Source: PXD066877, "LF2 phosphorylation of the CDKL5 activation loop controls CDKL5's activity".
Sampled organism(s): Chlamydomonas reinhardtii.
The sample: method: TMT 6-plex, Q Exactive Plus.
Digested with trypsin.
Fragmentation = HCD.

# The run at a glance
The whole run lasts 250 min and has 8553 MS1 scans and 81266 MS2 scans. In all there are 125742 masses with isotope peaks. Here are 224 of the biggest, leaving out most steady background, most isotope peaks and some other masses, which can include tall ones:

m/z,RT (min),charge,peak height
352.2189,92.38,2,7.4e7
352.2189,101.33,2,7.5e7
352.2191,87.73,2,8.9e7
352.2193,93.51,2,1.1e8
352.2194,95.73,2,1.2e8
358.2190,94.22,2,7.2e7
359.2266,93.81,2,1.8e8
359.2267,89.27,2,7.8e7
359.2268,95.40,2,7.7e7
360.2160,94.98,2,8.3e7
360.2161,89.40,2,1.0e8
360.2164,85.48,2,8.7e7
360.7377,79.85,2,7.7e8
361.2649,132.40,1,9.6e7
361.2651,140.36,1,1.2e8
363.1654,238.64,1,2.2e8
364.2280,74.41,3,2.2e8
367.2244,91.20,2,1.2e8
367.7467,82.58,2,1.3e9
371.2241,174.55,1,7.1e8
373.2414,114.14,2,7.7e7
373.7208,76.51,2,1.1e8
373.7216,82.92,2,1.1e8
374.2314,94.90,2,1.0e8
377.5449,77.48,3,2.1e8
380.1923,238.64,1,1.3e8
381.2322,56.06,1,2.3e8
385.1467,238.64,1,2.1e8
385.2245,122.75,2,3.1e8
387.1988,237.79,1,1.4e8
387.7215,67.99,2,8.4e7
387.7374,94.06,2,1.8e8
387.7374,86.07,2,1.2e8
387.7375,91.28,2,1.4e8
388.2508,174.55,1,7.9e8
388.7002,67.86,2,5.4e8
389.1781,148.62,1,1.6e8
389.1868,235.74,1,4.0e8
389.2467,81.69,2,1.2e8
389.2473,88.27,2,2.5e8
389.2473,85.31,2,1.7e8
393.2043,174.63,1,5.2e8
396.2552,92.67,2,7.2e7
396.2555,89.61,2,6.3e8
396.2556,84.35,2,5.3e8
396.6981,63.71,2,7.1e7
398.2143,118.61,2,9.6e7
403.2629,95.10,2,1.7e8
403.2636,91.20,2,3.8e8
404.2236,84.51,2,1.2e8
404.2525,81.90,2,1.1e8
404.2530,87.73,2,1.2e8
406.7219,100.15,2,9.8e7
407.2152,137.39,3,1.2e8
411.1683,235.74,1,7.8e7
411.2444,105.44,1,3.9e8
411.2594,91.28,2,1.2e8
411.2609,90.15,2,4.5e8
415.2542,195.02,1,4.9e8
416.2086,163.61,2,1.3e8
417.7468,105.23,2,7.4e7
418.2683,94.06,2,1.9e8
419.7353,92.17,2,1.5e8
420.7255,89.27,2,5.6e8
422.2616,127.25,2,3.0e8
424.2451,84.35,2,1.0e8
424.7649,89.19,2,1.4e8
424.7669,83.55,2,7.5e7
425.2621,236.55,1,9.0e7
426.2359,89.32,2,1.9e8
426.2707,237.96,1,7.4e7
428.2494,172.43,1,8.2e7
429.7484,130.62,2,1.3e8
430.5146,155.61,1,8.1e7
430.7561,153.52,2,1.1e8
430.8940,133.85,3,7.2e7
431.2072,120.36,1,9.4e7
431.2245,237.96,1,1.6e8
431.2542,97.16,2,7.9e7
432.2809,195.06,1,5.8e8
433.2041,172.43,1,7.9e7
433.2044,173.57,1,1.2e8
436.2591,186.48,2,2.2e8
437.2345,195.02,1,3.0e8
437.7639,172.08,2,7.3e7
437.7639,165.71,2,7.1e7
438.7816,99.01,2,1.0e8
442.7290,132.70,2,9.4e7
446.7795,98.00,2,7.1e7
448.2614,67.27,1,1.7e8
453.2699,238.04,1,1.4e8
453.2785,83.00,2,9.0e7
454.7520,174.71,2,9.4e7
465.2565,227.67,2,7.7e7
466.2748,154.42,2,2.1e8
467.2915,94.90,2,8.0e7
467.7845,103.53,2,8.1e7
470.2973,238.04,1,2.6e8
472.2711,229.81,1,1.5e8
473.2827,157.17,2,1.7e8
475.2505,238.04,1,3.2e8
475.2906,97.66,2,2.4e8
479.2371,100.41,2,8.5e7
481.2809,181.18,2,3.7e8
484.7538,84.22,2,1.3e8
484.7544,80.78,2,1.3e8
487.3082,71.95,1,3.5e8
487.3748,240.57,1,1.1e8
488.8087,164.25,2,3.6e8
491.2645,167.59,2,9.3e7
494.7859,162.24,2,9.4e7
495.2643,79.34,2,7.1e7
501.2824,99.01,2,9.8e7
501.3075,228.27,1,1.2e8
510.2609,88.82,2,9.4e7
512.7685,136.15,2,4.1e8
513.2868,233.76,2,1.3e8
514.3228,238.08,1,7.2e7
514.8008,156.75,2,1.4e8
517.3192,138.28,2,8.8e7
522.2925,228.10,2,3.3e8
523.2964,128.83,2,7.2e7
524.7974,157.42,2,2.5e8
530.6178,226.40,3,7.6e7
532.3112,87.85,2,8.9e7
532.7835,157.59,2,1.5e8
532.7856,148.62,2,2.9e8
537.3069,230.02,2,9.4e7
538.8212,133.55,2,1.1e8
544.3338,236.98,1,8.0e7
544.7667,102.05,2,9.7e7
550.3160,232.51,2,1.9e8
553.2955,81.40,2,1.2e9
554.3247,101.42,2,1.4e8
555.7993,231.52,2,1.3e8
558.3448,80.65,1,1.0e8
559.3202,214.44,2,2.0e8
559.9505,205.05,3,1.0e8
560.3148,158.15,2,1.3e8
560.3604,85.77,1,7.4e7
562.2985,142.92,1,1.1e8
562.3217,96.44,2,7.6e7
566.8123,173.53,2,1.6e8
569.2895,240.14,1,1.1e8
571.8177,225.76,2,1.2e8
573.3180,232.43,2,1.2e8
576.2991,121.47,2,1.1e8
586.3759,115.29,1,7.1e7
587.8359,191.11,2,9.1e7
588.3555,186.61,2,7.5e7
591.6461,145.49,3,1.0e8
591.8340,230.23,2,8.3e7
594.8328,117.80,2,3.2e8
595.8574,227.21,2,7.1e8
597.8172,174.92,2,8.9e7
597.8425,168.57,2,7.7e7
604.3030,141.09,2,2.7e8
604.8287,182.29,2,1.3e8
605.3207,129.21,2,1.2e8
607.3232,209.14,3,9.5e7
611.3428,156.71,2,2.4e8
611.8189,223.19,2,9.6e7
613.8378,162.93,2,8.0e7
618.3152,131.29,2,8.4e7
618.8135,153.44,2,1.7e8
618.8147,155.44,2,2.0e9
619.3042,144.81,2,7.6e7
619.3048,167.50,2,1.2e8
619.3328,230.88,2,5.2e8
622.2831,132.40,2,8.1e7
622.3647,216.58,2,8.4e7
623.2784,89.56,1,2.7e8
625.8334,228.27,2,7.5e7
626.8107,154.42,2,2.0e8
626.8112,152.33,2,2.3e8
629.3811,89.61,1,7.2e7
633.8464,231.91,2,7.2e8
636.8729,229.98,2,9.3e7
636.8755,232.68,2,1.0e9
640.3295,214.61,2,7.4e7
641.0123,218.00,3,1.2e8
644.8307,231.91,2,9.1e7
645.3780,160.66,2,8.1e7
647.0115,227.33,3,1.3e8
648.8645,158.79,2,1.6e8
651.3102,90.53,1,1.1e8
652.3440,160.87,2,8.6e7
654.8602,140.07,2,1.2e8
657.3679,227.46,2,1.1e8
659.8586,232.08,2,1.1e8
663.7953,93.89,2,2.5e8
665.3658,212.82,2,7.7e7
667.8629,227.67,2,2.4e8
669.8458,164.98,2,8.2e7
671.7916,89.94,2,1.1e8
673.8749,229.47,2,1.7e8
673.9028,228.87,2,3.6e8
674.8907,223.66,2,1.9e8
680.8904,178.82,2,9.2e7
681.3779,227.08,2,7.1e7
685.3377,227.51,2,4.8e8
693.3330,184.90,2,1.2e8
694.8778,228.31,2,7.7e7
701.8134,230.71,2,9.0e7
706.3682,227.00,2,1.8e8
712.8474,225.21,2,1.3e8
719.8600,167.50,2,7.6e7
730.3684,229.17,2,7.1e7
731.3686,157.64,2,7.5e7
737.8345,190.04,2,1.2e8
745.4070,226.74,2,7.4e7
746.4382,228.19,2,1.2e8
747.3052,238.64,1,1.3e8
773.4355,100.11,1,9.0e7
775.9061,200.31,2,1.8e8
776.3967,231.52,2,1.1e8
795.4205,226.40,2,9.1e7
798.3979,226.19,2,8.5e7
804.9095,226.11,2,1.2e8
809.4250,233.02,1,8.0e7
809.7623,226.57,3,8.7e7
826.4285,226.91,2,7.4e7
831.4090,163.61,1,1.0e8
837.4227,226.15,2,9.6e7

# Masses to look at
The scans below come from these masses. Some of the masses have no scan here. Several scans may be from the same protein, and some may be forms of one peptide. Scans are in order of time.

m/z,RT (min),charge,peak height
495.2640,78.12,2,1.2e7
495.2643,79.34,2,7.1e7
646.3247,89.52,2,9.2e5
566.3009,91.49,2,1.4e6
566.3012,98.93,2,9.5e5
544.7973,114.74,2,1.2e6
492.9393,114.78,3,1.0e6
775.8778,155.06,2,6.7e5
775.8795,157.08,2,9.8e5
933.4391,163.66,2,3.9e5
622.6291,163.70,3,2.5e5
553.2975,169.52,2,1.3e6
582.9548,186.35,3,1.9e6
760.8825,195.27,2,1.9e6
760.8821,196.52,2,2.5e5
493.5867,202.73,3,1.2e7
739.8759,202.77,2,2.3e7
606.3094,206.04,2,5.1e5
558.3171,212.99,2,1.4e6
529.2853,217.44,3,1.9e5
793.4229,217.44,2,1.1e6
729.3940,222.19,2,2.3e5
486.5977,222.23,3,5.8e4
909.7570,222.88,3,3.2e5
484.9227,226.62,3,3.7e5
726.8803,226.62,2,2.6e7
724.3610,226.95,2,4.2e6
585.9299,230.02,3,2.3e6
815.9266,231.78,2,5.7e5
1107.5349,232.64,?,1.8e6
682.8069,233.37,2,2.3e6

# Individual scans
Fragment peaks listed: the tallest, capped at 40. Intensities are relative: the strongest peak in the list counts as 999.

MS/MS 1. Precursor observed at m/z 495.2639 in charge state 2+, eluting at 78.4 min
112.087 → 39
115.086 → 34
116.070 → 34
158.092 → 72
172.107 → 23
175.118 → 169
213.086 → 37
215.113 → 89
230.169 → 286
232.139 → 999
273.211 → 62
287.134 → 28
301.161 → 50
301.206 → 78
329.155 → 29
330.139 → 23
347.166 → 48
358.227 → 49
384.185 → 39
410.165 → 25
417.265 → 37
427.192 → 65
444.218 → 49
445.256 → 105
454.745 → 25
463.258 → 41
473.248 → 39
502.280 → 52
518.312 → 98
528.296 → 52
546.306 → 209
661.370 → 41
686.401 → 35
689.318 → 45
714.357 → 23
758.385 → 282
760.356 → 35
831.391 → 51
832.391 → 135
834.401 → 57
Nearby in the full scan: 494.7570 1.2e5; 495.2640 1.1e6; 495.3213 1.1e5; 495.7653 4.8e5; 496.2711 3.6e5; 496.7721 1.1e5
Top candidate: [+229.1629]-AGSTPDGR
Match probability: 99%
Competing matches: none
Ions assigned: 112.087 is R-NH3 immonium, 158.092 is y1-NH3, 175.118 is y1, 213.086 is internal-PD, 215.113 is y2-NH3, 230.169 is tag ion, 232.139 is y2, 273.211 is a1, 301.206 is b1, 329.155 is y3-H2O, 330.139 is y3-NH3, 347.166 is y3, 358.227 is b2, 417.265 is a3, 427.192 is y4-NH3, 444.218 is y4, 445.256 is b3, 518.312 is a4, 528.296 is b4-H2O, 546.306 is b4, 689.318 is y7, 758.385 is b6

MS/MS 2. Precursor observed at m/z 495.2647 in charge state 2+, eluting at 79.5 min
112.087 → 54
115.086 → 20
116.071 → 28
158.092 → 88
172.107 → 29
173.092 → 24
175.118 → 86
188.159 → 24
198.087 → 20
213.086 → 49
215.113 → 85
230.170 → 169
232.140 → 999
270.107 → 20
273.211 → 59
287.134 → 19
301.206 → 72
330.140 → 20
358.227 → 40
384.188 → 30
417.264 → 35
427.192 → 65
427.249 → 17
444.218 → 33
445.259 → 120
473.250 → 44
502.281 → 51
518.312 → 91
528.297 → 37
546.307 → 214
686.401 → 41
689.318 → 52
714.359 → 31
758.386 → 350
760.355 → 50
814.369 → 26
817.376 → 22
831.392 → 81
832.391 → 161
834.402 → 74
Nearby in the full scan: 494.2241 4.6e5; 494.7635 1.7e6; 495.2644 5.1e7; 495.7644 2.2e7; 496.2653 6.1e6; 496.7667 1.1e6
Same precursor as scan 1. The peaks in common include scan 1's b2, b3, b4, b6, y1, y2, y4 and y7.
Top candidate: [+229.1629]-AGSTPDGR
Match probability: 99%
Competing matches: none
Ions assigned: 112.087 is R-NH3 immonium, 158.092 is y1-NH3, 175.118 is y1, 213.086 is internal-PD, 215.113 is y2-NH3, 230.170 is tag ion, 232.140 is y2, 270.107 is internal-PDG, 273.211 is a1, 301.206 is b1, 330.140 is y3-NH3, 358.227 is b2, 417.264 is a3, 427.192 is y4-NH3, 427.249 is b3-H2O, 444.218 is y4, 445.259 is b3, 518.312 is a4, 528.297 is b4-H2O, 546.307 is b4, 689.318 is y7, 758.386 is b6

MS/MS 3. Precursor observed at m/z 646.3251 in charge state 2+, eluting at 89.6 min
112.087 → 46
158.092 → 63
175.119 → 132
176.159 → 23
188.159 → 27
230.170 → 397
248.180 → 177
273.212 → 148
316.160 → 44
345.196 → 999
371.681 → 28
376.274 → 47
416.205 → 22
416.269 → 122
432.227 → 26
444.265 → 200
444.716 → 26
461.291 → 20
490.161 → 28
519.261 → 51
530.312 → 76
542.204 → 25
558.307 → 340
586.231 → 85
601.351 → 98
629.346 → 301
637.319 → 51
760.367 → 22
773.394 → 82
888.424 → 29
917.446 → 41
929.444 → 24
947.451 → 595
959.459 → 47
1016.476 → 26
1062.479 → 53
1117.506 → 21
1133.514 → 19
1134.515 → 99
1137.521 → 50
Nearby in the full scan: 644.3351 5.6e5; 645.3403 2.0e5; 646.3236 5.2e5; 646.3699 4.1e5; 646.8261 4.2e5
Top candidate: [+229.1629]-N[+0.9840]SSPSGAGASAR
Match probability: 99%
Competing matches: none
Ions assigned: 112.087 is R-NH3 immonium, 158.092 is y1-NH3, 175.119 is y1, 230.170 is tag ion, 316.160 is y3-NH3, 345.196 is b1, 432.227 is b2, 519.261 is b3, 637.319 is prec-H2O 2+, 760.367 is b6, 773.394 is y9, 888.424 is b8, 929.444 is y11-H2O, 947.451 is y11, 959.459 is b9

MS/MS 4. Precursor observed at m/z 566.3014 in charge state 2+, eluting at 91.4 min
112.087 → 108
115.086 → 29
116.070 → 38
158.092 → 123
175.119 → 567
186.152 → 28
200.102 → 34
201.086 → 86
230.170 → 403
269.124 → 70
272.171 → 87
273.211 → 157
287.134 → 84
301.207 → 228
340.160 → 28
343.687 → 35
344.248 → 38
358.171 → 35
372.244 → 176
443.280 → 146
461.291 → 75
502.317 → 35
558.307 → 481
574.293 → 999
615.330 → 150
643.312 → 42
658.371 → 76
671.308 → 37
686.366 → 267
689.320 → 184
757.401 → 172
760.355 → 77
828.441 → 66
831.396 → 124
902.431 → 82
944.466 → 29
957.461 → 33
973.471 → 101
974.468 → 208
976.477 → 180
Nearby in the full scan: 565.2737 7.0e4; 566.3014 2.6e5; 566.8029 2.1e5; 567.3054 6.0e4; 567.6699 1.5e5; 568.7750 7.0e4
Top candidate: [+229.1629]-AAADGAAAER
Match probability: 99%
Competing matches: none
Ions assigned: 112.087 is R-NH3 immonium, 158.092 is y1-NH3, 175.119 is y1, 200.102 is internal-GAA, 201.086 is internal-AE, 230.170 is tag ion, 273.211 is a1, 287.134 is y2-NH3, 301.207 is b1, 344.248 is a2, 358.171 is y3-NH3, 372.244 is b2, 443.280 is b3, 558.307 is b4, 574.293 is y6, 615.330 is b5, 658.371 is a6, 671.308 is y7-H2O, 686.366 is b6, 689.320 is y7, 757.401 is b7, 760.355 is y8, 828.441 is b8, 831.396 is y9

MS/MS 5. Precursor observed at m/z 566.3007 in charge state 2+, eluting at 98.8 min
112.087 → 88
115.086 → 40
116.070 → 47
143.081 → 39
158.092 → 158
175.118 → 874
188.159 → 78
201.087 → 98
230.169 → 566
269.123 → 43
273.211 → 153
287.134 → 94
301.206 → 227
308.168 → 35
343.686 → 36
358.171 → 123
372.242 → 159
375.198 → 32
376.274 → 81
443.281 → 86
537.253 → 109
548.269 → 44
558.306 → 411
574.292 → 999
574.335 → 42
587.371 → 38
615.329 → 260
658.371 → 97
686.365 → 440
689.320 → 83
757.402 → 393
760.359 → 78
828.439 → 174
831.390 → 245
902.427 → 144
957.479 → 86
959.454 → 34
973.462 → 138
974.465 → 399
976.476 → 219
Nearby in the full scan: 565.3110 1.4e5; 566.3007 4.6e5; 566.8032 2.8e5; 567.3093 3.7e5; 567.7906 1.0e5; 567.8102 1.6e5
The same precursor as scan 4, but 7 min later. The peaks in common include scan 4's b6, b7, b8, y1, y6, y7, y8 and y9.
Top candidate: [+229.1629]-AAADGAAAER
Match probability: 99%
Competing matches: none
Ions assigned: 112.087 is R-NH3 immonium, 115.086 is internal-AA-CO, 143.081 is internal-AA, 158.092 is y1-NH3, 175.118 is y1, 201.087 is internal-AE, 230.169 is tag ion, 273.211 is a1, 287.134 is y2-NH3, 301.206 is b1, 358.171 is y3-NH3, 372.242 is b2, 375.198 is y3, 443.281 is b3, 558.306 is b4, 574.292 is y6, 615.329 is b5, 658.371 is a6, 686.365 is b6, 689.320 is y7, 757.402 is b7, 760.359 is y8, 828.439 is b8, 831.390 is y9, 957.479 is b9

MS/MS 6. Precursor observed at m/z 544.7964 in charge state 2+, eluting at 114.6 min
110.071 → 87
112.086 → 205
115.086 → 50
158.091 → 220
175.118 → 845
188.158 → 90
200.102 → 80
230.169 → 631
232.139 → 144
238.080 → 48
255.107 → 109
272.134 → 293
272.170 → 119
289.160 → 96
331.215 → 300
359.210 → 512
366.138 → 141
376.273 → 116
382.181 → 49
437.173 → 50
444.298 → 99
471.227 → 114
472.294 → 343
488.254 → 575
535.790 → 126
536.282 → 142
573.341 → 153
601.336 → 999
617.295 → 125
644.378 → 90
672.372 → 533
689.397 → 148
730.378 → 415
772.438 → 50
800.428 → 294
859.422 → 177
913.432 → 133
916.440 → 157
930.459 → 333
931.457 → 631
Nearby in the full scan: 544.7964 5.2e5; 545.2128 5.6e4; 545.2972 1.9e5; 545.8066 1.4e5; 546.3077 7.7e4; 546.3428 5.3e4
Top candidate: [+229.1629]-ELEAQNR
Match probability: 90%
Competing matches: none
Ions assigned: 112.086 is R-NH3 immonium, 158.091 is y1-NH3, 175.118 is y1, 200.102 is internal-AQ, 230.169 is tag ion, 272.134 is y2-NH3, 289.160 is y2, 331.215 is a1, 359.210 is b1, 444.298 is a2, 471.227 is y4-NH3, 472.294 is b2, 488.254 is y4, 535.790 is prec-H2O 2+, 536.282 is prec-NH3 2+, 573.341 is a3, 601.336 is b3, 617.295 is y5, 644.378 is a4, 672.372 is b4, 730.378 is y6, 772.438 is a5, 800.428 is b5

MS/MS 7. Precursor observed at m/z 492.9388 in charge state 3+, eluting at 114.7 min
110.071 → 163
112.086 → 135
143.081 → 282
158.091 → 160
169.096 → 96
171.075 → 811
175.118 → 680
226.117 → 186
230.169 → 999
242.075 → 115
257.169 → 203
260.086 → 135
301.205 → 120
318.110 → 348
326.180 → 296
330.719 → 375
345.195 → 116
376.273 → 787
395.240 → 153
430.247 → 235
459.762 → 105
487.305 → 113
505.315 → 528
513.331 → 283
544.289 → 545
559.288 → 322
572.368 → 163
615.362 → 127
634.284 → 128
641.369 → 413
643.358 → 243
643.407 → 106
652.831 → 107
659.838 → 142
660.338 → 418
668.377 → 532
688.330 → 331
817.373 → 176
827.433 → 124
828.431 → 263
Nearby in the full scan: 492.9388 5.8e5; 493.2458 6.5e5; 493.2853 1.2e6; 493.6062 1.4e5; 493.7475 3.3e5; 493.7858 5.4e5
Top candidate: [+229.1629]-AEEEEAGK[+229.1629]R
Match probability: 90%
Competing matches: none
Ions assigned: 112.086 is R-NH3 immonium, 158.091 is y1-NH3, 175.118 is y1, 230.169 is tag ion, 301.205 is b1, 330.719 is y4 2+, 395.240 is y5 2+, 430.247 is b2, 459.762 is y6 2+, 559.288 is b3, 572.368 is y3-NH3, 615.362 is internal-EAGK[+229.1629], 643.407 is y4-NH3, 660.338 is a4, 688.330 is b4, 817.373 is b5

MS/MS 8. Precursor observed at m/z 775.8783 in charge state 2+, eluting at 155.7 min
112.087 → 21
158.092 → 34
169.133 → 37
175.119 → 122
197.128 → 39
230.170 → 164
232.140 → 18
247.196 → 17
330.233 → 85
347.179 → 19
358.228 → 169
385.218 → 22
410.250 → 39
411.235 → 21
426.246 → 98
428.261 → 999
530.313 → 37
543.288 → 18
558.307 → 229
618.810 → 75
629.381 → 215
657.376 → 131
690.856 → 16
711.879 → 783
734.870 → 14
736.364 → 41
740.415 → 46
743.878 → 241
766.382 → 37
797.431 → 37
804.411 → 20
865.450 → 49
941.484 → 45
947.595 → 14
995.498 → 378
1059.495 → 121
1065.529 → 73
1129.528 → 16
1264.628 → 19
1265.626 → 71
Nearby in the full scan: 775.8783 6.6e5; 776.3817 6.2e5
Top candidate: [+229.1629]-QAEVM[+15.9949]GM[+15.9949]DPVGR
Match probability: 99%
Competing matches: none
Ions assigned: 112.087 is R-NH3 immonium, 158.092 is y1-NH3, 169.133 is internal-PV-CO, 175.119 is y1, 197.128 is internal-PV, 230.170 is tag ion, 232.140 is y2, 330.233 is a1, 358.228 is b1, 410.250 is y4-H2O, 411.235 is y4-NH3, 428.261 is y4, 530.313 is a3, 543.288 is y5, 558.307 is b3, 629.381 is a4, 657.376 is b4, 740.415 is b5-CH4SO, 743.878 is prec-CH4SO 2+, 797.431 is b6-CH4SO, 804.411 is b5, 1059.495 is b8-CH4SO, 1129.528 is y11-CH4SO

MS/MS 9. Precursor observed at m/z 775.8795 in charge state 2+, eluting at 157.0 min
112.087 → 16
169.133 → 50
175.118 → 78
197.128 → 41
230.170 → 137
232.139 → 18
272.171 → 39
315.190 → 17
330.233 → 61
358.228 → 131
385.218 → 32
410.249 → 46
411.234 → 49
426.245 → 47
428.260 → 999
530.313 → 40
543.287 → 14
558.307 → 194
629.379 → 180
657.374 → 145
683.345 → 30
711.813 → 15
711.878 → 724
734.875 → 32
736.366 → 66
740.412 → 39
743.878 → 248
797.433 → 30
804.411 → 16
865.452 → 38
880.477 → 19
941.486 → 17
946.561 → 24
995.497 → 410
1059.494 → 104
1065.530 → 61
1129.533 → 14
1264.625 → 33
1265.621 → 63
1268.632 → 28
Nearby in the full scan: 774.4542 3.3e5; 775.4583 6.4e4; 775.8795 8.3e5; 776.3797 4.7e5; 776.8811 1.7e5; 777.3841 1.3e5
The same precursor as scan 8. The peaks in common include scan 8's b1, b3, b4, b5, y1, y2, y4 and y5.
Top candidate: [+229.1629]-QAEVM[+15.9949]GM[+15.9949]DPVGR
Match probability: 99%
Competing matches: none
Ions assigned: 112.087 is R-NH3 immonium, 169.133 is internal-PV-CO, 175.118 is y1, 197.128 is internal-PV, 230.170 is tag ion, 232.139 is y2, 330.233 is a1, 358.228 is b1, 410.249 is y4-H2O, 411.234 is y4-NH3, 428.260 is y4, 530.313 is a3, 543.287 is y5, 558.307 is b3, 629.379 is a4, 657.374 is b4, 683.345 is y7-CH4SO, 740.412 is b5-CH4SO, 743.878 is prec-CH4SO 2+, 797.433 is b6-CH4SO, 804.411 is b5, 1059.494 is b8-CH4SO, 1129.533 is y11-CH4SO

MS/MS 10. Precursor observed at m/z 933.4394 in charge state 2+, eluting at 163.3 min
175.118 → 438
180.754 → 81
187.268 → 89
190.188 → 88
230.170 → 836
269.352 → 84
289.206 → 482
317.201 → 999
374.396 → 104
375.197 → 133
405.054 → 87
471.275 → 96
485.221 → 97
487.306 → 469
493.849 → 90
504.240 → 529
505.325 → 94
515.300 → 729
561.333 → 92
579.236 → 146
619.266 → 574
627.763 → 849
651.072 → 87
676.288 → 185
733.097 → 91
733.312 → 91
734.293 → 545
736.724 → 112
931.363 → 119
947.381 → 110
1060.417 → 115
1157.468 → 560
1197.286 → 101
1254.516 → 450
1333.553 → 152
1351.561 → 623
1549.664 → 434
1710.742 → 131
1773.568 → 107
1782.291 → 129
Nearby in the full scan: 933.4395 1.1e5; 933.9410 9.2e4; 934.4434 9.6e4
Top candidate: [+229.1629]-SPTPPPGPGDDDEAER
Match probability: 99%
Competing matches: none
Ions assigned: 175.118 is y1, 230.170 is tag ion, 289.206 is a1, 317.201 is b1, 375.197 is y3, 487.306 is a3, 504.240 is y4, 515.300 is b3, 579.236 is y11 2+, 619.266 is y5, 627.763 is y12 2+, 676.288 is y13 2+, 734.293 is y6, 1060.417 is y10, 1157.468 is y11, 1254.516 is y12, 1333.553 is y13-H2O, 1351.561 is y13, 1549.664 is y15

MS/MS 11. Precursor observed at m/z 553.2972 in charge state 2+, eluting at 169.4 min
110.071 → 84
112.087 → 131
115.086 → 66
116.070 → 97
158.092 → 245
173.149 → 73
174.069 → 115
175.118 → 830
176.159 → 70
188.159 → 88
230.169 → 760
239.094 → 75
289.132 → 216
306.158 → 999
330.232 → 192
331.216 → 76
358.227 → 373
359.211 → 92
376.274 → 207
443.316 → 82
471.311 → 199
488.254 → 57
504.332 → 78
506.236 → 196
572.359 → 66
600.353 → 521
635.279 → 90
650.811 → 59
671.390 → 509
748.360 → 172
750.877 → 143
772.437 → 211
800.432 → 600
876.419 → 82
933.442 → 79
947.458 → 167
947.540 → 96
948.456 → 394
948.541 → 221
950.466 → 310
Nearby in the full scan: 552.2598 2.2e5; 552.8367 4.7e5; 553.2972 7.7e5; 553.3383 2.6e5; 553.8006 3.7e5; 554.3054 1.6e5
Top candidate: [+229.1629]-QIEAEMR
Match probability: 99%
Competing matches: none
Ions assigned: 112.087 is R-NH3 immonium, 158.092 is y1-NH3, 175.118 is y1, 230.169 is tag ion, 289.132 is y2-NH3, 306.158 is y2, 330.232 is a1, 358.227 is b1, 443.316 is a2, 471.311 is b2, 506.236 is y4, 572.359 is a3, 600.353 is b3, 635.279 is y5, 671.390 is b4, 748.360 is y6, 772.437 is a5, 800.432 is b5

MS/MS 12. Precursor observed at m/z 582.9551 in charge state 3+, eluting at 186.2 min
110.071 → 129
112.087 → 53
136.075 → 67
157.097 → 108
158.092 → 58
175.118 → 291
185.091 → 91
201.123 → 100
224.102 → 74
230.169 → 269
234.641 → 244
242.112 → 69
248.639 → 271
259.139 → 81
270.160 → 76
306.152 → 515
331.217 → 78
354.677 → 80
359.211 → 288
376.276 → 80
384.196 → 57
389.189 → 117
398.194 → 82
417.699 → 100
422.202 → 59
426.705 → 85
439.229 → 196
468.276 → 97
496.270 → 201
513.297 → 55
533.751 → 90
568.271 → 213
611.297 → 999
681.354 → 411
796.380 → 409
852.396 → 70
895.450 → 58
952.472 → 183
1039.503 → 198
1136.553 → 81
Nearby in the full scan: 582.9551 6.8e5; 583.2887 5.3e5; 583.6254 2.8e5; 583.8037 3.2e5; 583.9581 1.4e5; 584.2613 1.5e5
Top candidate: [+229.1629]-EHDPSGVDIEYTR
Match probability: 99%
Competing matches: none
Ions assigned: 110.071 is H immonium, 112.087 is R-NH3 immonium, 136.075 is Y immonium, 157.097 is internal-GV, 158.092 is y1-NH3, 175.118 is y1, 185.091 is internal-PS, 224.102 is internal-PSG-H2O, 230.169 is tag ion, 242.112 is internal-PSG, 248.639 is b2 2+, 259.139 is y2-NH3, 306.152 is b3 2+, 331.217 is a1, 354.677 is b4 2+, 359.211 is b1, 389.189 is b5-H2O 2+, 398.194 is b5 2+, 417.699 is b6-H2O 2+, 422.202 is y3-NH3, 426.705 is b6 2+, 439.229 is y3, 468.276 is a2, 496.270 is b2, 533.751 is b8 2+, 568.271 is y4, 611.297 is b3, 681.354 is y5, 796.380 is y6, 852.396 is b6, 895.450 is y7, 952.472 is y8, 1039.503 is y9, 1136.553 is y10

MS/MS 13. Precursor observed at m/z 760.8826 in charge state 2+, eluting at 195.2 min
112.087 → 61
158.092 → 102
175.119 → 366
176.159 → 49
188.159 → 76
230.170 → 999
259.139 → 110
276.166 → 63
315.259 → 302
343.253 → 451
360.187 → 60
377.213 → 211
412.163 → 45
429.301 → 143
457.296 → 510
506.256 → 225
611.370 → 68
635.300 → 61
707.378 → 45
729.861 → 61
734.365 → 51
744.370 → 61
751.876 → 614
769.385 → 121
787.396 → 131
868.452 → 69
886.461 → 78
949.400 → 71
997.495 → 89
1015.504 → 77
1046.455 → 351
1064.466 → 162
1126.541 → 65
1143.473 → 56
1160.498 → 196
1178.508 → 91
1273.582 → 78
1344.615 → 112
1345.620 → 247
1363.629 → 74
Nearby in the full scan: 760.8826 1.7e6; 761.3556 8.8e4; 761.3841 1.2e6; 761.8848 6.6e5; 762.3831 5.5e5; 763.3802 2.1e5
Top candidate: [+229.1629]-LNP[+15.9949]GC[+57.0215]VEETTR
Match probability: 70%
Competing matches: none
Ions assigned: 112.087 is R-NH3 immonium, 158.092 is y1-NH3, 175.119 is y1, 230.170 is tag ion, 259.139 is y2-NH3, 276.166 is y2, 315.259 is a1, 343.253 is b1, 360.187 is y3-NH3, 377.213 is y3, 429.301 is a2, 457.296 is b2, 506.256 is y4, 635.300 is y5, 734.365 is y6, 751.876 is prec-H2O 2+, 769.385 is b5-H2O, 787.396 is b5, 868.452 is b6-H2O, 886.461 is b6, 997.495 is b7-H2O, 1015.504 is b7, 1046.455 is y9-H2O, 1064.466 is y9, 1126.541 is b8-H2O, 1160.498 is y10-H2O, 1178.508 is y10

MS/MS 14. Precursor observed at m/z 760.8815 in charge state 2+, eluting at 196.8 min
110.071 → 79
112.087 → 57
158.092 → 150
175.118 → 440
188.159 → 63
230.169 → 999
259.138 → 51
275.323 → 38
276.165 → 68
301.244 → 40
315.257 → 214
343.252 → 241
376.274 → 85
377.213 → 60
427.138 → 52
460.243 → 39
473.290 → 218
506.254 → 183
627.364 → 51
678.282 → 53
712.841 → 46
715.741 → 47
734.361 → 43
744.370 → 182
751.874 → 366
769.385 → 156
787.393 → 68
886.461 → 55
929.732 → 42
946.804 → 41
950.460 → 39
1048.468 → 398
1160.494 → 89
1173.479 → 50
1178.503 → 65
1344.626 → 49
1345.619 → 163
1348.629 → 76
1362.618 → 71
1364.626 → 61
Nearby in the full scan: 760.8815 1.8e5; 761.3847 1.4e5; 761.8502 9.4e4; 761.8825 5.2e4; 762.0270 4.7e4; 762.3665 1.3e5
Top candidate: no confident match

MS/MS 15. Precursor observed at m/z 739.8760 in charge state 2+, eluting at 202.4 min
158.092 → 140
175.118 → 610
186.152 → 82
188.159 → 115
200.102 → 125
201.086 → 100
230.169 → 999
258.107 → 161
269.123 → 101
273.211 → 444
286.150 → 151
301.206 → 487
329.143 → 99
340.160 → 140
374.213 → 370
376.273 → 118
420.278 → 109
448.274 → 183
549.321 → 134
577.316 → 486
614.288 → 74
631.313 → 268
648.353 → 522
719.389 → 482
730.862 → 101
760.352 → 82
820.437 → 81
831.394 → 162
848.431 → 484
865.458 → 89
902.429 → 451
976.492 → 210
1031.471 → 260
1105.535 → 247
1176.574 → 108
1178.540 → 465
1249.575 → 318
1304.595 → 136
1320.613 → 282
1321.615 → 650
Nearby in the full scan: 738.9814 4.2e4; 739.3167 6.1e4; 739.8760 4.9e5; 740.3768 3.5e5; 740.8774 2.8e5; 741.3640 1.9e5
Top candidate: [+229.1629]-AFEAAEQEAQR
Match probability: 99%
Competing matches: none
Ions assigned: 158.092 is y1-NH3, 175.118 is y1, 200.102 is internal-AQ, 201.086 is internal-EA, 230.169 is tag ion, 258.107 is internal-EQ, 273.211 is a1, 286.150 is y2-NH3, 301.206 is b1, 329.143 is internal-AEQ, 374.213 is y3, 420.278 is a2, 448.274 is b2, 549.321 is a3, 577.316 is b3, 614.288 is y5-NH3, 631.313 is y5, 648.353 is b4, 719.389 is b5, 730.862 is prec-H2O 2+, 760.352 is y6, 820.437 is a6, 831.394 is y7, 848.431 is b6, 902.429 is y8, 976.492 is b7, 1031.471 is y9, 1105.535 is b8, 1176.574 is b9, 1178.540 is y10

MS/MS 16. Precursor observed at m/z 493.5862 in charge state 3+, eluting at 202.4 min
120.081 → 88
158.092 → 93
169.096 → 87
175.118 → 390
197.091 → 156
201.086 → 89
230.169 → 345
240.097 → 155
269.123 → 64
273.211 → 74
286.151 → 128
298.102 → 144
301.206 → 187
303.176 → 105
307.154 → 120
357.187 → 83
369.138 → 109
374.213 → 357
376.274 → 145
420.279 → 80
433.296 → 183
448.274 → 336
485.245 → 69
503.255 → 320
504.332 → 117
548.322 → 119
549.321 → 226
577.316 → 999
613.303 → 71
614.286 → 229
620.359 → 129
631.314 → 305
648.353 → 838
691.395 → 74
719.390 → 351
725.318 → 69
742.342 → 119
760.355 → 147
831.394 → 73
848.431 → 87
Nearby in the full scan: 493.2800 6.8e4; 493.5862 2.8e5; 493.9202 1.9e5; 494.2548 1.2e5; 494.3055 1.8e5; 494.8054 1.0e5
The same neutral mass as scan 15, in a different charge state and at about the same time. Shared peaks include that scan's b4, b5, b6, y1, y3, y5, y6 and y7.
Top candidate: [+229.1629]-AFEAAEQEAQR
Match probability: 99%
Competing matches: none
Ions assigned: 120.081 is F immonium, 158.092 is y1-NH3, 175.118 is y1, 201.086 is internal-EA, 230.169 is tag ion, 273.211 is a1, 286.151 is y2-NH3, 301.206 is b1, 303.176 is y2, 307.154 is y5-H2O 2+, 357.187 is y3-NH3, 374.213 is y3, 420.279 is a2, 448.274 is b2, 485.245 is y4-H2O, 503.255 is y4, 549.321 is a3, 577.316 is b3, 613.303 is y5-H2O, 614.286 is y5-NH3, 620.359 is a4, 631.314 is y5, 648.353 is b4, 691.395 is a5, 719.390 is b5, 742.342 is y6-H2O, 760.355 is y6, 831.394 is y7, 848.431 is b6

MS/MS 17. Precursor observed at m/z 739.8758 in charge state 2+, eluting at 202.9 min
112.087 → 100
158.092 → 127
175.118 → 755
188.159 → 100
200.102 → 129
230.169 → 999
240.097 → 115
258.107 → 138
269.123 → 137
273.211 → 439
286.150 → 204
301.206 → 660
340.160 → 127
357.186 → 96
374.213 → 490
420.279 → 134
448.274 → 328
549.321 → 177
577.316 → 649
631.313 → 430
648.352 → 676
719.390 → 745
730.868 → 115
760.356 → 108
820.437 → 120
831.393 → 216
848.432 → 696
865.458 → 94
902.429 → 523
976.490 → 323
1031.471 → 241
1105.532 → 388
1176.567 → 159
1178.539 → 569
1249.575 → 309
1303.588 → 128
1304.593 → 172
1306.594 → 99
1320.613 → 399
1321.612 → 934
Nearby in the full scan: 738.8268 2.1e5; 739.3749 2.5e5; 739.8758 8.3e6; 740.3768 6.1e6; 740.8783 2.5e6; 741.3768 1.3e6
Same neutral mass as scan 16, at another charge. Recurring here: that scan's b4, b5, b6, y1, y3, y5, y6 and y7.
Top candidate: [+229.1629]-AFEAAEQEAQR
Match probability: 99%
Competing matches: none
Ions assigned: 112.087 is R-NH3 immonium, 158.092 is y1-NH3, 175.118 is y1, 200.102 is internal-AQ, 230.169 is tag ion, 240.097 is internal-EQ-H2O, 258.107 is internal-EQ, 273.211 is a1, 286.150 is y2-NH3, 301.206 is b1, 357.186 is y3-NH3, 374.213 is y3, 420.279 is a2, 448.274 is b2, 549.321 is a3, 577.316 is b3, 631.313 is y5, 648.352 is b4, 719.390 is b5, 730.868 is prec-H2O 2+, 760.356 is y6, 820.437 is a6, 831.393 is y7, 848.432 is b6, 902.429 is y8, 976.490 is b7, 1031.471 is y9, 1105.532 is b8, 1176.567 is b9, 1178.539 is y10

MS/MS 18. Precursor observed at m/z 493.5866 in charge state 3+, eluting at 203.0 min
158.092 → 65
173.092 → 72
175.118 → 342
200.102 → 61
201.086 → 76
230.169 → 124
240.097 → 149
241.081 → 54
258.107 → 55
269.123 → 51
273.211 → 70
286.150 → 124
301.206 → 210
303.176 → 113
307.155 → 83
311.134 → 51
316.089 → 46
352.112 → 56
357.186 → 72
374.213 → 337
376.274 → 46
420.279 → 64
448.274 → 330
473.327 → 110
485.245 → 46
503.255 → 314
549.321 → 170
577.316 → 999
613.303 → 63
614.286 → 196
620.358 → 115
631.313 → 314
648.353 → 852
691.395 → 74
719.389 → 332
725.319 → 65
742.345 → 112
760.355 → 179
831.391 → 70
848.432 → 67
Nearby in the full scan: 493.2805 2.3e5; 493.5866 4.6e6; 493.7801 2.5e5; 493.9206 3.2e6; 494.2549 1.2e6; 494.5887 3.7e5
Same neutral mass as scan 15, in a different charge state. The peaks in common include scan 15's b4, b5, b6, y1, y3, y5, y6 and y7.
Top candidate: [+229.1629]-AFEAAEQEAQR
Match probability: 99%
Competing matches: none
Ions assigned: 158.092 is y1-NH3, 173.092 is internal-EA-CO, 175.118 is y1, 200.102 is internal-AQ, 201.086 is internal-EA, 230.169 is tag ion, 240.097 is internal-EQ-H2O, 258.107 is internal-EQ, 273.211 is a1, 286.150 is y2-NH3, 301.206 is b1, 303.176 is y2, 307.155 is y5-H2O 2+, 357.186 is y3-NH3, 374.213 is y3, 420.279 is a2, 448.274 is b2, 485.245 is y4-H2O, 503.255 is y4, 549.321 is a3, 577.316 is b3, 613.303 is y5-H2O, 614.286 is y5-NH3, 620.358 is a4, 631.313 is y5, 648.353 is b4, 691.395 is a5, 719.389 is b5, 742.345 is y6-H2O, 760.355 is y6, 831.391 is y7, 848.432 is b6

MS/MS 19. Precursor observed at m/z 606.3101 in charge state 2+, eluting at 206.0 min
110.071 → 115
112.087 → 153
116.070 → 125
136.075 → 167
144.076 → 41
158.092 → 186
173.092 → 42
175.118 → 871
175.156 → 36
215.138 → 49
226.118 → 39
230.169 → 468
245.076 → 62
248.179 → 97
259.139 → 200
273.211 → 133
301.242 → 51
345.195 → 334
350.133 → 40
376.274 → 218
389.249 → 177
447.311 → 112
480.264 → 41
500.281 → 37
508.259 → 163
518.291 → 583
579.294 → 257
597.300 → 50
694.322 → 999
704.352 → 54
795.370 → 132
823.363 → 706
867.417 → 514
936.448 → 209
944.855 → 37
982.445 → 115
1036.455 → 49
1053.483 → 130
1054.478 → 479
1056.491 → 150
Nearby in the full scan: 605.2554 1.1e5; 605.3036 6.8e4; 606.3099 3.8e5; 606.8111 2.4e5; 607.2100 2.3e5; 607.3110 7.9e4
Top candidate: [+229.1629]-DYADELTR
Match probability: 99%
Competing matches: none
Ions assigned: 112.087 is R-NH3 immonium, 136.075 is Y immonium, 158.092 is y1-NH3, 175.118 is y1, 215.138 is internal-LT, 230.169 is tag ion, 245.076 is internal-DE, 259.139 is y2-NH3, 345.195 is b1, 350.133 is internal-YAD, 389.249 is y3, 480.264 is a2, 500.281 is y4-H2O, 508.259 is b2, 518.291 is y4, 579.294 is b3, 597.300 is prec-H2O 2+, 694.322 is b4, 704.352 is y6, 795.370 is a5, 823.363 is b5, 867.417 is y7, 936.448 is b6

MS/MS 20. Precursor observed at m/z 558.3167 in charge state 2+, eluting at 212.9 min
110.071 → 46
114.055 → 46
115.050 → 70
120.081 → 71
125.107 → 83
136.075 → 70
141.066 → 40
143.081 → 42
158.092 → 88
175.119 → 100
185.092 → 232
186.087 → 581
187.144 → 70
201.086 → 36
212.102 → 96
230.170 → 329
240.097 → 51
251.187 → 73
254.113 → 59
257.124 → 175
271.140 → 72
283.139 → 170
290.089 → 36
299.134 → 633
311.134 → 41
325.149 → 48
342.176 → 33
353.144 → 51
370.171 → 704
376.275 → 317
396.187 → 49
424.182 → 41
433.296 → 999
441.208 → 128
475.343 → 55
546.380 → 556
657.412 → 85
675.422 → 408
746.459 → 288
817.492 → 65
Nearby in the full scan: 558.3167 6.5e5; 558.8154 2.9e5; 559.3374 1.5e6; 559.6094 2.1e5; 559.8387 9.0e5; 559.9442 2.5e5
Top candidate: [+42.0106]-AANAAELGK[+229.1629]
Match probability: 99%
Competing matches: none
Ions assigned: 114.055 is b1, 143.081 is internal-AA, 158.092 is internal-AN-CO, 185.092 is b2, 186.087 is internal-AN, 201.086 is internal-AE, 230.170 is tag ion, 257.124 is internal-ANA, 271.140 is a3, 299.134 is b3, 342.176 is a4, 353.144 is b4-NH3, 370.171 is b4, 376.275 is y1, 424.182 is b5-NH3, 433.296 is y2, 441.208 is b5, 546.380 is y3, 657.412 is y4-H2O, 675.422 is y4, 746.459 is y5, 817.492 is y6

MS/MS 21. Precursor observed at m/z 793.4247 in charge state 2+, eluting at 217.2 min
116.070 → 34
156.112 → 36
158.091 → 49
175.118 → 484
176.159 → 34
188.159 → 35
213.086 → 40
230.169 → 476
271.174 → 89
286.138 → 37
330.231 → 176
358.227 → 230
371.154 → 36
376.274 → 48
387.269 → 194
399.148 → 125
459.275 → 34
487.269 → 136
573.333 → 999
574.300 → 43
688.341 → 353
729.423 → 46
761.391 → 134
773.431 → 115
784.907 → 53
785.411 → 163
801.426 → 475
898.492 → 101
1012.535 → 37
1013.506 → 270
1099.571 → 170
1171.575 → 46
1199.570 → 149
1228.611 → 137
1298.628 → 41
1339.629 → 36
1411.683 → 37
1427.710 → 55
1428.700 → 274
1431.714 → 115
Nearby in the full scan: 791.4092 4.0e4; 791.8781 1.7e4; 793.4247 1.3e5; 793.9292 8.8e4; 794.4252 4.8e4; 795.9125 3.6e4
Top candidate: [+229.1629]-QESNLPDGEVLR
Match probability: 99%
Competing matches: none
Ions assigned: 158.091 is y1-NH3, 175.118 is y1, 213.086 is internal-PD, 230.169 is tag ion, 271.174 is y2-NH3, 286.138 is internal-GEV, 330.231 is a1, 358.227 is b1, 387.269 is y3, 399.148 is internal-PDGE, 459.275 is a2, 487.269 is b2, 573.333 is y5, 574.300 is b3, 688.341 is b4, 773.431 is a5, 784.907 is prec-NH3 2+, 785.411 is y7, 801.426 is b5, 1012.535 is y9, 1013.506 is b7, 1099.571 is y10, 1171.575 is a9, 1199.570 is b9, 1228.611 is y11, 1298.628 is b10

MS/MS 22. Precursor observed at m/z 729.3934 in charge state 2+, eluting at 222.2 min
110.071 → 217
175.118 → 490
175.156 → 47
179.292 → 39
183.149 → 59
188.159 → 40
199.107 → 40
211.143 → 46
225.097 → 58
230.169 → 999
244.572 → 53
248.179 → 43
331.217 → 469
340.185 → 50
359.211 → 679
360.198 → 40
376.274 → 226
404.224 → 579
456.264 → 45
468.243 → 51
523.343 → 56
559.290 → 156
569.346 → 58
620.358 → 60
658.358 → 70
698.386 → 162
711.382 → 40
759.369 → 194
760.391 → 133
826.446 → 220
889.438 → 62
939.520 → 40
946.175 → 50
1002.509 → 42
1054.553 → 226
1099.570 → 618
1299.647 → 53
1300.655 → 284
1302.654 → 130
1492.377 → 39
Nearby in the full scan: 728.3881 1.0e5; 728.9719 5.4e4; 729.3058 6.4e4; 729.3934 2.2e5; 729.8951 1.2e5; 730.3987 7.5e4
Top candidate: [+229.1629]-EPLEQLDTQR
Match probability: 99%
Competing matches: none
Ions assigned: 175.118 is y1, 183.149 is internal-PL-CO, 211.143 is internal-PL, 230.169 is tag ion, 331.217 is a1, 340.185 is internal-PLE, 359.211 is b1, 404.224 is y3, 456.264 is b2, 468.243 is internal-PLEQ, 569.346 is b3, 698.386 is b4, 760.391 is y6, 826.446 is b5, 889.438 is y7, 939.520 is b6, 1002.509 is y8, 1054.553 is b7, 1099.570 is y9

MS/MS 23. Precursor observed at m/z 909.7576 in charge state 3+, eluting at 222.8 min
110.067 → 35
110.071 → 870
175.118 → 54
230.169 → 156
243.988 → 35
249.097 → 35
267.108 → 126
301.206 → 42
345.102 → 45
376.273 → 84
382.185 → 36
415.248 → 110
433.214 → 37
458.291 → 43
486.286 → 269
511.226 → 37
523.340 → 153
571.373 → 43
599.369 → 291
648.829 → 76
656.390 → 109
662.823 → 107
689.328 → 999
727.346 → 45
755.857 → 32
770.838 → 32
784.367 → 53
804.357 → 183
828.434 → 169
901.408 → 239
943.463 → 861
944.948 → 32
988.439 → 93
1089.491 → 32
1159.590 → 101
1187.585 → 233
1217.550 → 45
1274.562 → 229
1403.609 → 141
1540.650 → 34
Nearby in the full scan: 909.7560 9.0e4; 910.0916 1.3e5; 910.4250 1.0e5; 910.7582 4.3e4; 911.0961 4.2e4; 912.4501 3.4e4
Top candidate: [+229.1629]-ANAIGGDDPFHEGGATSPN[+0.9840]GGAAGGSGR
Match probability: 99%
Competing matches: none
Ions assigned: 110.071 is H immonium, 175.118 is y1, 230.169 is tag ion, 249.097 is internal-HE-H2O, 267.108 is internal-HE, 301.206 is b1, 345.102 is internal-GGDD, 382.185 is internal-PFH, 415.248 is b2, 433.214 is y5, 458.291 is a3, 486.286 is b3, 511.226 is internal-PFHE, 571.373 is a4, 599.369 is b4, 656.390 is b5, 662.823 is b11 2+, 689.328 is y9, 727.346 is b12 2+, 755.857 is b13 2+, 770.838 is y18 2+, 784.367 is b14 2+, 804.357 is y10, 828.434 is b7, 901.408 is y11, 943.463 is b8, 988.439 is y12, 1089.491 is y13, 1159.590 is a10, 1187.585 is b10, 1217.550 is y15, 1274.562 is y16, 1403.609 is y17

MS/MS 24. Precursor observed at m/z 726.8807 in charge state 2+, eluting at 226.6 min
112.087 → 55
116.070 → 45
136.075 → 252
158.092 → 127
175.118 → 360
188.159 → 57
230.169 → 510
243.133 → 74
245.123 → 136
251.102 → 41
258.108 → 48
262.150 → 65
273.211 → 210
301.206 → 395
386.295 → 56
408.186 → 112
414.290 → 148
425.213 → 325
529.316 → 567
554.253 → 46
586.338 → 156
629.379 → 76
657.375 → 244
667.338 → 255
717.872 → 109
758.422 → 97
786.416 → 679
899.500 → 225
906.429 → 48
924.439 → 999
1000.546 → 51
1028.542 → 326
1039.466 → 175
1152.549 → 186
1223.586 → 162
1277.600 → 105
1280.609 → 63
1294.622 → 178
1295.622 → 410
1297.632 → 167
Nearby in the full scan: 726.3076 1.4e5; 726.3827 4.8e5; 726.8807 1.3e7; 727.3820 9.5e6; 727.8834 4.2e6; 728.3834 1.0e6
Top candidate: [+229.1629]-ALDGAELEYSR
Match probability: 99%
Competing matches: none
Ions assigned: 112.087 is R-NH3 immonium, 136.075 is Y immonium, 158.092 is y1-NH3, 175.118 is y1, 230.169 is tag ion, 243.133 is internal-EL, 245.123 is y2-NH3, 251.102 is internal-YS, 258.108 is internal-GAE, 262.150 is y2, 273.211 is a1, 301.206 is b1, 386.295 is a2, 408.186 is y3-NH3, 414.290 is b2, 425.213 is y3, 529.316 is b3, 554.253 is y4, 586.338 is b4, 629.379 is a5, 657.375 is b5, 667.338 is y5, 717.872 is prec-H2O 2+, 758.422 is a6, 786.416 is b6, 899.500 is b7, 906.429 is y8-H2O, 924.439 is y8, 1000.546 is a8, 1028.542 is b8, 1039.466 is y9, 1152.549 is y10

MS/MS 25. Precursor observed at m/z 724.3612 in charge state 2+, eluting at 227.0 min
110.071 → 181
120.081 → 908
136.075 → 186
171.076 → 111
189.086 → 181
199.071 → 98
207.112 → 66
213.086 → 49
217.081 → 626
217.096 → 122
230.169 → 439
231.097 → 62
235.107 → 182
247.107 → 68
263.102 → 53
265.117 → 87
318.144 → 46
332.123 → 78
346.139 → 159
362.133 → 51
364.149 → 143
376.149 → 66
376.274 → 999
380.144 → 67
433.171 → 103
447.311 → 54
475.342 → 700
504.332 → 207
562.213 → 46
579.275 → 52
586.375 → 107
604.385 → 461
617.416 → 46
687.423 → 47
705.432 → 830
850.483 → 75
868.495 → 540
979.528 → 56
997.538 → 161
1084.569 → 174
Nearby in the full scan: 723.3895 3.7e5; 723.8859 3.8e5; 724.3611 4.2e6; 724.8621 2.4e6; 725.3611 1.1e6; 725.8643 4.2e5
Top candidate: TDFSEYTEVK[+229.1629]
Match probability: 99%
Competing matches: none
Ions assigned: 120.081 is F immonium, 136.075 is Y immonium, 189.086 is a2, 199.071 is b2-H2O, 207.112 is internal-FS-CO, 213.086 is internal-TE-H2O, 217.081 is b2, 217.096 is internal-FS-H2O, 230.169 is tag ion, 231.097 is internal-TE, 235.107 is internal-FS, 247.107 is internal-YT-H2O, 263.102 is internal-DF, 265.117 is internal-YT, 346.139 is b3-H2O, 362.133 is internal-SEY-H2O, 364.149 is b3, 376.274 is y1, 380.144 is internal-SEY, 433.171 is b4-H2O, 475.342 is y2, 562.213 is b5-H2O, 586.375 is y3-H2O, 604.385 is y3, 687.423 is y4-H2O, 705.432 is y4, 850.483 is y5-H2O, 868.495 is y5, 979.528 is y6-H2O, 997.538 is y6, 1084.569 is y7

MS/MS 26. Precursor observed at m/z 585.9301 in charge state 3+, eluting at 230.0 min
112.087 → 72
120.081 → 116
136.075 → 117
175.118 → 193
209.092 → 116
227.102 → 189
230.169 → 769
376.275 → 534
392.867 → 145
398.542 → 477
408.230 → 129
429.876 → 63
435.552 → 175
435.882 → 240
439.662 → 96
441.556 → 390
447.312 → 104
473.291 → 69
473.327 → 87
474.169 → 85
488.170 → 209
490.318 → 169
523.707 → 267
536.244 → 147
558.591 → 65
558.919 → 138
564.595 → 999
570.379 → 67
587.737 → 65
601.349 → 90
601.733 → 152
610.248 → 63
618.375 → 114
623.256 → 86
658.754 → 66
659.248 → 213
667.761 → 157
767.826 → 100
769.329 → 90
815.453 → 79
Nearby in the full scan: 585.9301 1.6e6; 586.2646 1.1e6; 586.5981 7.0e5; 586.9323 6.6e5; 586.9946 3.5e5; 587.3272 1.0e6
Top candidate: not identified

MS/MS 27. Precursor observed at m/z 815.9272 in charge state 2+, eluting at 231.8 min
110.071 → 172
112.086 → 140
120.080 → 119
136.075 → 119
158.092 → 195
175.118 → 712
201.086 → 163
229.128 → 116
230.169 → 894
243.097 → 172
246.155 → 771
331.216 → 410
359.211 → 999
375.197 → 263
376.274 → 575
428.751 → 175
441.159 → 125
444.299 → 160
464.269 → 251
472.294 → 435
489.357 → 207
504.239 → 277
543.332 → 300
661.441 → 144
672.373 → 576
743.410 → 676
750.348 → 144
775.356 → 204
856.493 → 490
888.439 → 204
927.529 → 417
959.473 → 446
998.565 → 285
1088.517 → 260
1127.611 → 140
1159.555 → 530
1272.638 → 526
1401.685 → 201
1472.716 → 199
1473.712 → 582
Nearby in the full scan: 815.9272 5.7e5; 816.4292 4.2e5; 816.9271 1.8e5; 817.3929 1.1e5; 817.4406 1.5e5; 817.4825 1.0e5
Top candidate: [+229.1629]-EIAEALAAEEEAR
Match probability: 99%
Competing matches: none
Ions assigned: 112.086 is R-NH3 immonium, 158.092 is y1-NH3, 175.118 is y1, 201.086 is internal-AE, 229.128 is y2-NH3, 230.169 is tag ion, 246.155 is y2, 331.216 is a1, 359.211 is b1, 375.197 is y3, 444.299 is a2, 472.294 is b2, 504.239 is y4, 543.332 is b3, 672.373 is b4, 743.410 is b5, 775.356 is y7, 856.493 is b6, 888.439 is y8, 927.529 is b7, 959.473 is y9, 998.565 is b8, 1088.517 is y10, 1127.611 is b9, 1159.555 is y11, 1272.638 is y12

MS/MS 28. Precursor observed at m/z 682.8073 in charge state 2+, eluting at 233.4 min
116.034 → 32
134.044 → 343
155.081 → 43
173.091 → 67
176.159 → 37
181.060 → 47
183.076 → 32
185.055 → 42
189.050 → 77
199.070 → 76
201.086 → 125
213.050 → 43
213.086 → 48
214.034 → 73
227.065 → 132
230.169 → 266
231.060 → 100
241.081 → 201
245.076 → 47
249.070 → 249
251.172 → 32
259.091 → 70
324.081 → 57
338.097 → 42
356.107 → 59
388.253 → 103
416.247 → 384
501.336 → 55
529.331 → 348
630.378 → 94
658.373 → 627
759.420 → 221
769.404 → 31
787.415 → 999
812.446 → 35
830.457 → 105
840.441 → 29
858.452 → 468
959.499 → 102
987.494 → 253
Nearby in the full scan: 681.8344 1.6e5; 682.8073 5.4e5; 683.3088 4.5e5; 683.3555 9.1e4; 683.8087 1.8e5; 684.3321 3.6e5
Top candidate: [+229.1629]-WLEEAEEDD
Match probability: 99%
Competing matches: none
Ions assigned: 116.034 is y1-H2O, 134.044 is y1, 173.091 is internal-EA-CO, 183.076 is internal-EA-H2O, 201.086 is internal-EA, 227.065 is internal-ED-H2O, 230.169 is tag ion, 231.060 is y2-H2O, 241.081 is internal-EE-H2O, 245.076 is internal-ED, 249.070 is y2, 259.091 is internal-EE, 388.253 is a1, 416.247 is b1, 501.336 is a2, 529.331 is b2, 630.378 is a3, 658.373 is b3, 759.420 is a4, 769.404 is b4-H2O, 787.415 is b4, 830.457 is a5, 840.441 is b5-H2O, 858.452 is b5, 959.499 is a6, 987.494 is b6

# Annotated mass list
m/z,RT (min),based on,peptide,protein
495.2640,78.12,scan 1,[+229.1629]-AGSTPDGR,Uncharacterized protein (A0A2K3D7C7)
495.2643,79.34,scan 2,[+229.1629]-AGSTPDGR,Uncharacterized protein (A0A2K3D7C7)
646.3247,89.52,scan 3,[+229.1629]-N[+0.9840]SSPSGAGASAR,Uncharacterized protein (A0A2K3D8B9)
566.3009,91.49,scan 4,[+229.1629]-AAADGAAAER,Uncharacterized protein (A0A2K3D8B9)
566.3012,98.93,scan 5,[+229.1629]-AAADGAAAER,Uncharacterized protein (A0A2K3D8B9)
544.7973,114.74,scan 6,[+229.1629]-ELEAQNR,Uncharacterized protein (A0A2K3D8B9)
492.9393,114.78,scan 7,[+229.1629]-AEEEEAGK[+229.1629]R,Uncharacterized protein (A0A2K3D8B9)
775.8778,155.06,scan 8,[+229.1629]-QAEVM[+15.9949]GM[+15.9949]DPVGR,Flagellar associated protein (A0A2K3DSZ7)
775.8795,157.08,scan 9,[+229.1629]-QAEVM[+15.9949]GM[+15.9949]DPVGR,Flagellar associated protein (A0A2K3DSZ7)
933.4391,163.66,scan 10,[+229.1629]-SPTPPPGPGDDDEAER,Uncharacterized protein (A0A2K3D8B9)
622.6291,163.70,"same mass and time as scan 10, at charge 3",[+229.1629]-SPTPPPGPGDDDEAER,Uncharacterized protein (A0A2K3D8B9)
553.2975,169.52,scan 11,[+229.1629]-QIEAEMR,Uncharacterized protein (A0A2K3D8B9)
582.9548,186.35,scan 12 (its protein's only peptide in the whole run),[+229.1629]-EHDPSGVDIEYTR,Isochorismatase-like domain-containing protein (A8J3J7) (rests on one peptide)
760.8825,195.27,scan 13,[+229.1629]-LNP[+15.9949]GC[+57.0215]VEETTR (uncertain),"Flagellar associated protein (A0A2K3DSZ7), if the peptide is right"
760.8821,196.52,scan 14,unlabelled,-
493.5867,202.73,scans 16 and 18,[+229.1629]-AFEAAEQEAQR,Flagellar associated protein (A0A2K3DSZ7)
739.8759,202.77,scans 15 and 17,[+229.1629]-AFEAAEQEAQR,Flagellar associated protein (A0A2K3DSZ7)
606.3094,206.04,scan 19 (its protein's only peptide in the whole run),[+229.1629]-DYADELTR,Uncharacterized protein (A8J4D6) (rests on one peptide)
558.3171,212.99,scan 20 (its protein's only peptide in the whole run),[+42.0106]-AANAAELGK[+229.1629],MSRB2 (rests on one peptide)
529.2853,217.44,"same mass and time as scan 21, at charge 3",[+229.1629]-QESNLPDGEVLR,Uncharacterized protein (A8IP37)
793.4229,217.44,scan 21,[+229.1629]-QESNLPDGEVLR,Uncharacterized protein (A8IP37)
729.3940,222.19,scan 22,[+229.1629]-EPLEQLDTQR,Uncharacterized protein (A0A2K3D7C7)
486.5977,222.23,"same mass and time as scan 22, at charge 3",[+229.1629]-EPLEQLDTQR,Uncharacterized protein (A0A2K3D7C7)
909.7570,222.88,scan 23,[+229.1629]-ANAIGGDDPFHEGGATSPN[+0.9840]GGAAGGSGR,Uncharacterized protein (A0A2K3D8B9)
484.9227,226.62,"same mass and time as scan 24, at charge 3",[+229.1629]-ALDGAELEYSR,Uncharacterized protein (A8IP37)
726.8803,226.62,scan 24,[+229.1629]-ALDGAELEYSR,Uncharacterized protein (A8IP37)
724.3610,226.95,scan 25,TDFSEYTEVK[+229.1629],Flagellar associated protein (A0A2K3DSZ7)
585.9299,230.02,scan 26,unlabelled,-
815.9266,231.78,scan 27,[+229.1629]-EIAEALAAEEEAR,Uncharacterized protein (A0A2K3D8B9)
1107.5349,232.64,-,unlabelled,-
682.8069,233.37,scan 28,[+229.1629]-WLEEAEEDD,Uncharacterized protein (A8IP37)

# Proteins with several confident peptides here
- Scans 1, 2 and 22: 2 peptides of Uncharacterized protein (CHLRE_11g467582v5, A0A2K3D7C7). These scans cover residues 90-97 and 146-155 of its 189 residues.
- Scans 3, 4, 5, 6, 7, 10, 11, 23 and 27: 8 peptides of Uncharacterized protein (CHLRE_11g475600v5, A0A2K3D8B9). These scans cover residues 309-317, 431-440, 515-530, 1158-1164, 2972-2984, 3375-3381 and 3385-3424 of its 3707 residues.
- Scans 8, 9, 15, 16, 17, 18 and 25: 3 peptides of Flagellar associated protein (CHLRE_05g238280v5, A0A2K3DSZ7). These scans cover residues 52-62, 163-174 and 223-232 of its 240 residues. Scan 13 may belong here too.
- Scans 21, 24 and 28: 3 peptides of Uncharacterized protein (CHLRE_06g298350v5, A8IP37). These scans cover residues 61-71, 295-306 and 416-424 of its 425 residues.